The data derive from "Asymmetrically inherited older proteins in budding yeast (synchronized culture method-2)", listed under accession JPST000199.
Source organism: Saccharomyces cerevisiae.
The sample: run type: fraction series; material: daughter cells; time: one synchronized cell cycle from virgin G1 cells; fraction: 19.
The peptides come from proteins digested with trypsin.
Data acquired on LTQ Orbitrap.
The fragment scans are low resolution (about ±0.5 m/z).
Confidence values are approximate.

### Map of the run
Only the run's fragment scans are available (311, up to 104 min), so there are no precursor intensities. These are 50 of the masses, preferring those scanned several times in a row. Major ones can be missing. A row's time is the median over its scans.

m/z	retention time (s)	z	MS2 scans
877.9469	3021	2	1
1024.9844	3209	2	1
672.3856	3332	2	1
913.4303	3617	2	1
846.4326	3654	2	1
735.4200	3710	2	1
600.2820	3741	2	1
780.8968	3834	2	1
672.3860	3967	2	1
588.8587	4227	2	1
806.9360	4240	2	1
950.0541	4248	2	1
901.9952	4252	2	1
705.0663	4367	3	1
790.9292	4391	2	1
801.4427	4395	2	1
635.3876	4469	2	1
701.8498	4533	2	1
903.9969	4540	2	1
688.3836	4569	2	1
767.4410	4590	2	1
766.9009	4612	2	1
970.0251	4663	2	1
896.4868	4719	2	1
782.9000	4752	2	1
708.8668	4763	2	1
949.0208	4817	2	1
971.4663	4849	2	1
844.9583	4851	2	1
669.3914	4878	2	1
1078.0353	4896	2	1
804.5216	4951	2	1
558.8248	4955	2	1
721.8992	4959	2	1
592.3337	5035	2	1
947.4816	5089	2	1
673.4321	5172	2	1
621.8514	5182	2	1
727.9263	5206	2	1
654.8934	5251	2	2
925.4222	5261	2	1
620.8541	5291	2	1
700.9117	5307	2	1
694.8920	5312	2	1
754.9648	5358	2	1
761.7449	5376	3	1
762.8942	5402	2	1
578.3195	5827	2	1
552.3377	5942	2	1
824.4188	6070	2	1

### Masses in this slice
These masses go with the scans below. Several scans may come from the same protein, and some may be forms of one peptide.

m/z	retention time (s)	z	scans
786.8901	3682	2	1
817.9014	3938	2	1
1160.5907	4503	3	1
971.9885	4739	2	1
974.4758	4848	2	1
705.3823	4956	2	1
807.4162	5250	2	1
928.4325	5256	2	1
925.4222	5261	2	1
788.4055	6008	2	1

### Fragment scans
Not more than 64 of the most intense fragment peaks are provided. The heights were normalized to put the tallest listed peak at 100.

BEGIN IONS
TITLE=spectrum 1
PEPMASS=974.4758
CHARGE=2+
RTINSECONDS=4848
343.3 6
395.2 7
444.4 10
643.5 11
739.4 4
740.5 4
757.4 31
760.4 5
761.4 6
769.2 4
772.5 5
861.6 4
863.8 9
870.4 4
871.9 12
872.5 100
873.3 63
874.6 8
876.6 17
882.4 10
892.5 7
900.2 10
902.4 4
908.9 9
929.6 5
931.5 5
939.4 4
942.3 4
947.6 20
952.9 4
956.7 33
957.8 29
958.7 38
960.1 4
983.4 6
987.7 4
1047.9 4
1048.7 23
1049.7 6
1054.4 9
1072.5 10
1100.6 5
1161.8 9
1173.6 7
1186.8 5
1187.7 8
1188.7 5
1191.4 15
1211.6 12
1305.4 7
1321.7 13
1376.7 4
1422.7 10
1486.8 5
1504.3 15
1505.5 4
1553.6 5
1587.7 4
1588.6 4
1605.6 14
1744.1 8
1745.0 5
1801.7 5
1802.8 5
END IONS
Ion assignments: y8 at 876.6 | y9 at 947.6 | y10 at 1048.7 | y11 at 1161.8 | y12 at 1321.7 | y13 at 1422.7 | b3 at 395.2 | b7 at 900.2 | b9 at 1072.5 | y9-18 at 929.6 | b6-18 at 769.2 | b7-18 at 882.4 | b8-18 at 983.4 | b9-18 at 1054.4 | a7 at 872.5 | y10 13C at 1049.7
Best match: C[Carbamidomethyl]YAMTC[Carbamidomethyl]ITALNAQTPVK[Label:13C(6)] (90%)

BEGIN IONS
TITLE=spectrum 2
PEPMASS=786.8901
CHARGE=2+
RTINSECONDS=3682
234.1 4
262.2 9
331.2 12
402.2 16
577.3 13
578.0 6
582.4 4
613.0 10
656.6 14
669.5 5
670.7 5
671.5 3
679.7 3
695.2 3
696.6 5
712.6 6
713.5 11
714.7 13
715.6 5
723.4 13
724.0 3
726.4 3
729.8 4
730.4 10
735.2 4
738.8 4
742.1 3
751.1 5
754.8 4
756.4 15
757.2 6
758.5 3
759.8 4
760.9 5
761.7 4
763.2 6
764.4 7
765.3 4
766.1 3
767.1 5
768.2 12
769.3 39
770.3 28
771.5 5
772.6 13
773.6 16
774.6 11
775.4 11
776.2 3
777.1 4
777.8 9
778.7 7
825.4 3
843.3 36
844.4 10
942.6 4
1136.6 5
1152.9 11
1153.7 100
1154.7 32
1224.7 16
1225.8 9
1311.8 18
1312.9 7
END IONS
Ion assignments: y5 at 582.4 | y6 at 669.5 | y7 at 756.4 | y8 at 843.3 | y9 at 942.6 | y11 at 1153.7 | y11(2+) at 577.3 | y12 at 1224.7 | y12(2+) at 613.0 | y13 at 1311.8 | y13(2+) at 656.6 | b2 at 262.2 | b7 at 730.4 | y8-18 at 825.4 | y11-17 at 1136.6 | b3-18 at 331.2 | b4-18 at 402.2 | b7-17 at 713.5 | a2 at 234.1 | parent-18(2+) at 777.8 | y7 13C at 757.2 | y8 13C at 844.4 | y11 13C at 1154.7 | y12 13C at 1225.8 | y13 13C at 1312.9
Best match: NFSAPNVSSSSNSLR[Label:13C(6)] (99%)

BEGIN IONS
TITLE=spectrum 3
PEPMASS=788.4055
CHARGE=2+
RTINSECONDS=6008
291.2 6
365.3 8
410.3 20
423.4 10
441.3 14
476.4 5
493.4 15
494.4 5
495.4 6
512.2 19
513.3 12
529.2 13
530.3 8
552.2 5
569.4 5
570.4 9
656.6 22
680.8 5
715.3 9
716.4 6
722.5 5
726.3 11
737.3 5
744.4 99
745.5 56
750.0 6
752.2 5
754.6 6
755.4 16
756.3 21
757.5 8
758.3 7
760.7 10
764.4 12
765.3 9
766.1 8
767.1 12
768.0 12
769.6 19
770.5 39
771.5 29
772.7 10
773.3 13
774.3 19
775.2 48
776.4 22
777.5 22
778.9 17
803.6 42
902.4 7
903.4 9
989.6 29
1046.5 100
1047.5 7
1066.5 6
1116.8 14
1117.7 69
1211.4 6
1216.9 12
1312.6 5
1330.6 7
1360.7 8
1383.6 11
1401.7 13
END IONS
Ion assignments: y3 at 365.3 | y4 at 493.4 | y5 at 656.6 | y6 at 803.6 | y7 at 989.6 | y7(2+) at 495.4 | y8 at 1046.5 | y9 at 1117.7 | y10 at 1216.9 | y12 at 1360.7 | y12(2+) at 680.8 | b8 at 773.3 | b11 at 1211.4 | y4-17 at 476.4 | y13-18(2+) at 722.5 | b5-18 at 441.3 | b6-18 at 512.2 | b7-18 at 569.4 | b7-17 at 570.4 | b8-18 at 755.4 | b8-17 at 756.3 | b9-18 at 902.4 | b9-17 at 903.4 | b10-17 at 1066.5 | y4 13C at 494.4 | b8-17 13C at 757.5 | y8 13C at 1047.5
Best match: NTGSVAGWFYQLAR[Label:13C(6)] (99%)

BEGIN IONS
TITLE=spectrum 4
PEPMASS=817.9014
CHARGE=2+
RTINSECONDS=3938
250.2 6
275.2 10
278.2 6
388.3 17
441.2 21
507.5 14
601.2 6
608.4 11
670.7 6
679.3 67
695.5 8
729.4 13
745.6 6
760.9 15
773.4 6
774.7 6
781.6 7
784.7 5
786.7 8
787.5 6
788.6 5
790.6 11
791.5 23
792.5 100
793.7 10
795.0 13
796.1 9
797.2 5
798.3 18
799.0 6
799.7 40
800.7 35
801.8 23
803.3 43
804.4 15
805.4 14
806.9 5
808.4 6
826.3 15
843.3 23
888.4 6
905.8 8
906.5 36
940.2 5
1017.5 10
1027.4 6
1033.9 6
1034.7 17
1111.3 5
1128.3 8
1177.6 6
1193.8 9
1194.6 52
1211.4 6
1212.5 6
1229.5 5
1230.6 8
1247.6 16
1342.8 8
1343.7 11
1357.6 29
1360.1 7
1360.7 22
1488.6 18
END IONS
Ion assignments: y4 at 507.5 | y5 at 608.4 | y6 at 695.5 | y7 at 792.5 | y8 at 906.5 | y9 at 1034.7 | y10 at 1194.6 | y11 at 1357.6 | y11(2+) at 679.3 | y12(2+) at 760.9 | b2 at 278.2 | b3 at 441.2 | b4 at 601.2 | b5 at 729.4 | b6 at 843.3 | b8 at 1027.4 | y9-17 at 1017.5 | y10-17 at 1177.6 | b6-17 at 826.3 | a2 at 250.2 | y7 13C at 793.7
Best match: NYYC[Carbamidomethyl]QNPSTLIQK[Label:13C(6)] (99%)

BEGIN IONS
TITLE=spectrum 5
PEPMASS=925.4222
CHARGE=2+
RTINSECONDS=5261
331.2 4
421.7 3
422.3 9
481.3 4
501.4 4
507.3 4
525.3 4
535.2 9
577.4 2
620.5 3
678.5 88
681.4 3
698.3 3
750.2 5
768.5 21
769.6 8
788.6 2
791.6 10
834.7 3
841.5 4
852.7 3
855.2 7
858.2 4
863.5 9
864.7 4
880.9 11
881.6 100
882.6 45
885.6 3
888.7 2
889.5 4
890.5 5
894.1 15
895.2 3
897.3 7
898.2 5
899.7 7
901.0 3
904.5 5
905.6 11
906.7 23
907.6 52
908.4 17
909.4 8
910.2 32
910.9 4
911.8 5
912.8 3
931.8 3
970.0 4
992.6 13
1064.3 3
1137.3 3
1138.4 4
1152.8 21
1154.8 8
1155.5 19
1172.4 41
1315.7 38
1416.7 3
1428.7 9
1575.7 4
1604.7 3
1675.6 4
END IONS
Ion assignments: y6 at 678.5 | y7 at 791.6 | y8 at 905.6 | y9 at 992.6 | y10 at 1152.8 | y11 at 1315.7 | y12 at 1428.7 | y13 at 1575.7 | y13(2+) at 788.6 | b3 at 422.3 | b4 at 535.2 | b5 at 698.3 | b9 at 1172.4 | b11 at 1416.7 | b13 at 1604.7 | b5-17 at 681.4 | b6-17 at 841.5 | b9-17 at 1155.5 | a4 at 507.3
Best match: NC[Carbamidomethyl]FIYC[Carbamidomethyl]SNLPFSTAR (99%)

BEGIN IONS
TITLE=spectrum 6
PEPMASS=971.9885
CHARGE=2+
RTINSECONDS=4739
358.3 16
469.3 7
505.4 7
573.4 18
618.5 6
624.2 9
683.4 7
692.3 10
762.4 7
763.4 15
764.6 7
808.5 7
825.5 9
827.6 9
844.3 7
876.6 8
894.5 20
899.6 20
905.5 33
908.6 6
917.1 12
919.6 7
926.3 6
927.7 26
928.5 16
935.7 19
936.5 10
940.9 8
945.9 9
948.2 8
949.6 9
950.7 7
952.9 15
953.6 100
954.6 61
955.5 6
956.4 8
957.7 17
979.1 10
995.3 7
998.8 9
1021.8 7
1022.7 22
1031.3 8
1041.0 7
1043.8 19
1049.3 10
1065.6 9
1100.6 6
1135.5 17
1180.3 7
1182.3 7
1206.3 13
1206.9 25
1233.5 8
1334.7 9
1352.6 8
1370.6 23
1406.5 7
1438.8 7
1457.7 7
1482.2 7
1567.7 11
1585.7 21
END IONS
Ion assignments: y6 at 692.3 | y7 at 763.4 | y8 at 894.5 | y9 at 1022.7 | y10 at 1135.5 | y15(2+) at 827.6 | b6 at 624.2 | b8 at 808.5 | b10 at 1049.3 | b11 at 1180.3 | y8-18 at 876.6 | b10-18 at 1031.3 | b12-18 at 1233.5 | y7 13C at 764.6
Best match: TTSSC[Carbamidomethyl]SIAIQMALSQPNK[Label:13C(6)] (99%)

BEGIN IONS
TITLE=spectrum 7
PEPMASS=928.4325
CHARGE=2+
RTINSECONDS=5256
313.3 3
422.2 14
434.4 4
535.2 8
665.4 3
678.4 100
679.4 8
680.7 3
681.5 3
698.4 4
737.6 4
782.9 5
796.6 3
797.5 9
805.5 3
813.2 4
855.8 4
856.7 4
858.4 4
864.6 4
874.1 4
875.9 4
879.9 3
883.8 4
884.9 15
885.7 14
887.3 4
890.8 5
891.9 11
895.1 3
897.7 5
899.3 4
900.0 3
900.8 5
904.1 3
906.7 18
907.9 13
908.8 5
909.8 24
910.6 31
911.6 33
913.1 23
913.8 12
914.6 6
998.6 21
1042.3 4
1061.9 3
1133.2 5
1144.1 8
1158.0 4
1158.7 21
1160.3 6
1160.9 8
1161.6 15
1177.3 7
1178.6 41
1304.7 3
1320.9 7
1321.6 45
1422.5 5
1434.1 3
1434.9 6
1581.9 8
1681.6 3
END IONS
Relative to scan 5, this peptide measures about 6.02 Da heavier. The peaks in common include that scan's b3, b4 and b5. Moved by the same mass: that scan's y7 to 797.5, y8 to 911.6, y9 to 998.6, y10 to 1158.7, y11 to 1321.6.
Ion assignments: y7 at 797.5 | y8 at 911.6 | y9 at 998.6 | y10 at 1158.7 | y11 at 1321.6 | y13 at 1581.9 | b3 at 422.2 | b4 at 535.2 | b5 at 698.4 | b6 at 858.4 | y11-17 at 1304.7
Best match: NC[Carbamidomethyl]FIYC[Carbamidomethyl]SNLPFSTAR[Label:13C(6)] (99%)

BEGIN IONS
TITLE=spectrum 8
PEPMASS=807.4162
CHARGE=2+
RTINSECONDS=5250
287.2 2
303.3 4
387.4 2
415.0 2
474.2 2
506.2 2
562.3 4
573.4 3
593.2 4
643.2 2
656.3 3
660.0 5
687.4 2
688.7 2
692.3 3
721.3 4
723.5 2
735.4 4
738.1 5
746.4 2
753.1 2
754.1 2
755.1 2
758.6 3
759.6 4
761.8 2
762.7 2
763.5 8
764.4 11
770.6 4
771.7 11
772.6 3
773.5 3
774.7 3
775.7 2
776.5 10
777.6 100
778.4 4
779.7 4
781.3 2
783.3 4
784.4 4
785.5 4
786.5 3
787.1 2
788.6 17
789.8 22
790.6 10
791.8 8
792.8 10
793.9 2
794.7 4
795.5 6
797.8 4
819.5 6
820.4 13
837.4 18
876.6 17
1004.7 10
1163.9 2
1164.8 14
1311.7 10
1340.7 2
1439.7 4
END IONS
Ion assignments: y7 at 777.6 | y8 at 876.6 | y9 at 1004.7 | y10 at 1164.8 | y11 at 1311.7 | b3 at 303.3 | b6 at 738.1 | b7 at 837.4 | y7-18 at 759.6 | b5-17 at 593.2 | b6-17 at 721.3 | b7-18 at 819.5 | b7-17 at 820.4 | y7 13C at 778.4
Best match: NGMFC[Carbamidomethyl]QVPSSLIVR[Label:13C(6)] (99%)

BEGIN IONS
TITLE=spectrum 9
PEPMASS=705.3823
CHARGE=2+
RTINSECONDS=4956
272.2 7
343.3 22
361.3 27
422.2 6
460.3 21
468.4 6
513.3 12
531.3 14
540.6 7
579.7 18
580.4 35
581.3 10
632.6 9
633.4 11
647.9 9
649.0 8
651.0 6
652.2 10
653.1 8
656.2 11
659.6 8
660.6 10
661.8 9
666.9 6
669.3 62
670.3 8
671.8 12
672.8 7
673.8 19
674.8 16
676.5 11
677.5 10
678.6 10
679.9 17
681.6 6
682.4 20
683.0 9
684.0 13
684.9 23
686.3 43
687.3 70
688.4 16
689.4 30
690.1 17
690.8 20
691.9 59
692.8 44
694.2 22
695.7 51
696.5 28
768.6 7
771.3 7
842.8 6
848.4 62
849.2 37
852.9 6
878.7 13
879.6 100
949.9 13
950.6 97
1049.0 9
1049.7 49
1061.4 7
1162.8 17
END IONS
Ion assignments: y4 at 468.4 | y7 at 879.6 | y8 at 950.6 | y9 at 1049.7 | y10 at 1162.8 | b3 at 361.3 | b4 at 460.3 | b5 at 531.3 | b3-18 at 343.3 | b5-18 at 513.3
Best match: C[Carbamidomethyl]SIVAPQWLTTK[Label:13C(6)] (75%)

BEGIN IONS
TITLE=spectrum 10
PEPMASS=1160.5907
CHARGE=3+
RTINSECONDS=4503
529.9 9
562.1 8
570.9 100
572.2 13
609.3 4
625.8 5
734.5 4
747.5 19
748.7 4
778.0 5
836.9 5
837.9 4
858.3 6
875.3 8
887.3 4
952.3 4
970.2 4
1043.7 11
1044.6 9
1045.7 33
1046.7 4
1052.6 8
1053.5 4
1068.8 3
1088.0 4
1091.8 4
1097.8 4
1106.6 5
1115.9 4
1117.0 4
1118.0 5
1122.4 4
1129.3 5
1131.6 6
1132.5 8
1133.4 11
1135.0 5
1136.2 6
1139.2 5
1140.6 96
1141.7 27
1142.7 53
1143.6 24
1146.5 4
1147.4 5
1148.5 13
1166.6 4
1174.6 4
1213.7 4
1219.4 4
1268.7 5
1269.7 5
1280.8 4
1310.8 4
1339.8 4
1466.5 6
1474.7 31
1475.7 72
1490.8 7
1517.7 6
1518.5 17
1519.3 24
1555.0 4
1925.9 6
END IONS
Ion assignments: y10 at 1146.5 | y19(2+) at 1052.6 | y27(2+) at 1475.7 | y28(2+) at 1519.3 | b11 at 1166.6 | b14 at 1490.8 | y19-18(2+) at 1043.7 | b6-18 at 609.3 | b11-18 or y21-18(2+) at 1148.5
Best match: NSQISPPNSQIPINSQTLSQAQPPAQSQTQQR[Label:13C(6)] (50%)

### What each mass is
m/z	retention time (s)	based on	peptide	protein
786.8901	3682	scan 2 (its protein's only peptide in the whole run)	NFSAPNVSSSSNSLR[Label:13C(6)]	PTK2 (rests on one peptide)
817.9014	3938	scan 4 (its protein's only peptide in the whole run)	NYYC[Carbamidomethyl]QNPSTLIQK[Label:13C(6)]	CCL1 (rests on one peptide)
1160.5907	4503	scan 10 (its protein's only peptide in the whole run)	NSQISPPNSQIPINSQTLSQAQPPAQSQTQQR[Label:13C(6)] (only a guess)	PIN4, if the peptide is right (rests on one peptide)
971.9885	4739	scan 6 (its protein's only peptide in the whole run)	TTSSC[Carbamidomethyl]SIAIQMALSQPNK[Label:13C(6)]	GET3 (rests on one peptide)
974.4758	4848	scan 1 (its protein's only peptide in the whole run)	C[Carbamidomethyl]YAMTC[Carbamidomethyl]ITALNAQTPVK[Label:13C(6)]	THI20 (or a close relative) (rests on one peptide)
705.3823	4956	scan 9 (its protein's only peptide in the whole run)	C[Carbamidomethyl]SIVAPQWLTTK[Label:13C(6)] (uncertain)	PSF2, if the peptide is right (rests on one peptide)
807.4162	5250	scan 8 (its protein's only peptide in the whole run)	NGMFC[Carbamidomethyl]QVPSSLIVR[Label:13C(6)]	RRP4 (rests on one peptide)
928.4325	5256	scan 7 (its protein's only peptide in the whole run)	NC[Carbamidomethyl]FIYC[Carbamidomethyl]SNLPFSTAR[Label:13C(6)]	GBP2 (rests on one peptide)
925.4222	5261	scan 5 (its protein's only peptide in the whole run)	NC[Carbamidomethyl]FIYC[Carbamidomethyl]SNLPFSTAR	GBP2 (rests on one peptide)
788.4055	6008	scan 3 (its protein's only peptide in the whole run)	NTGSVAGWFYQLAR[Label:13C(6)]	PHO86 (rests on one peptide)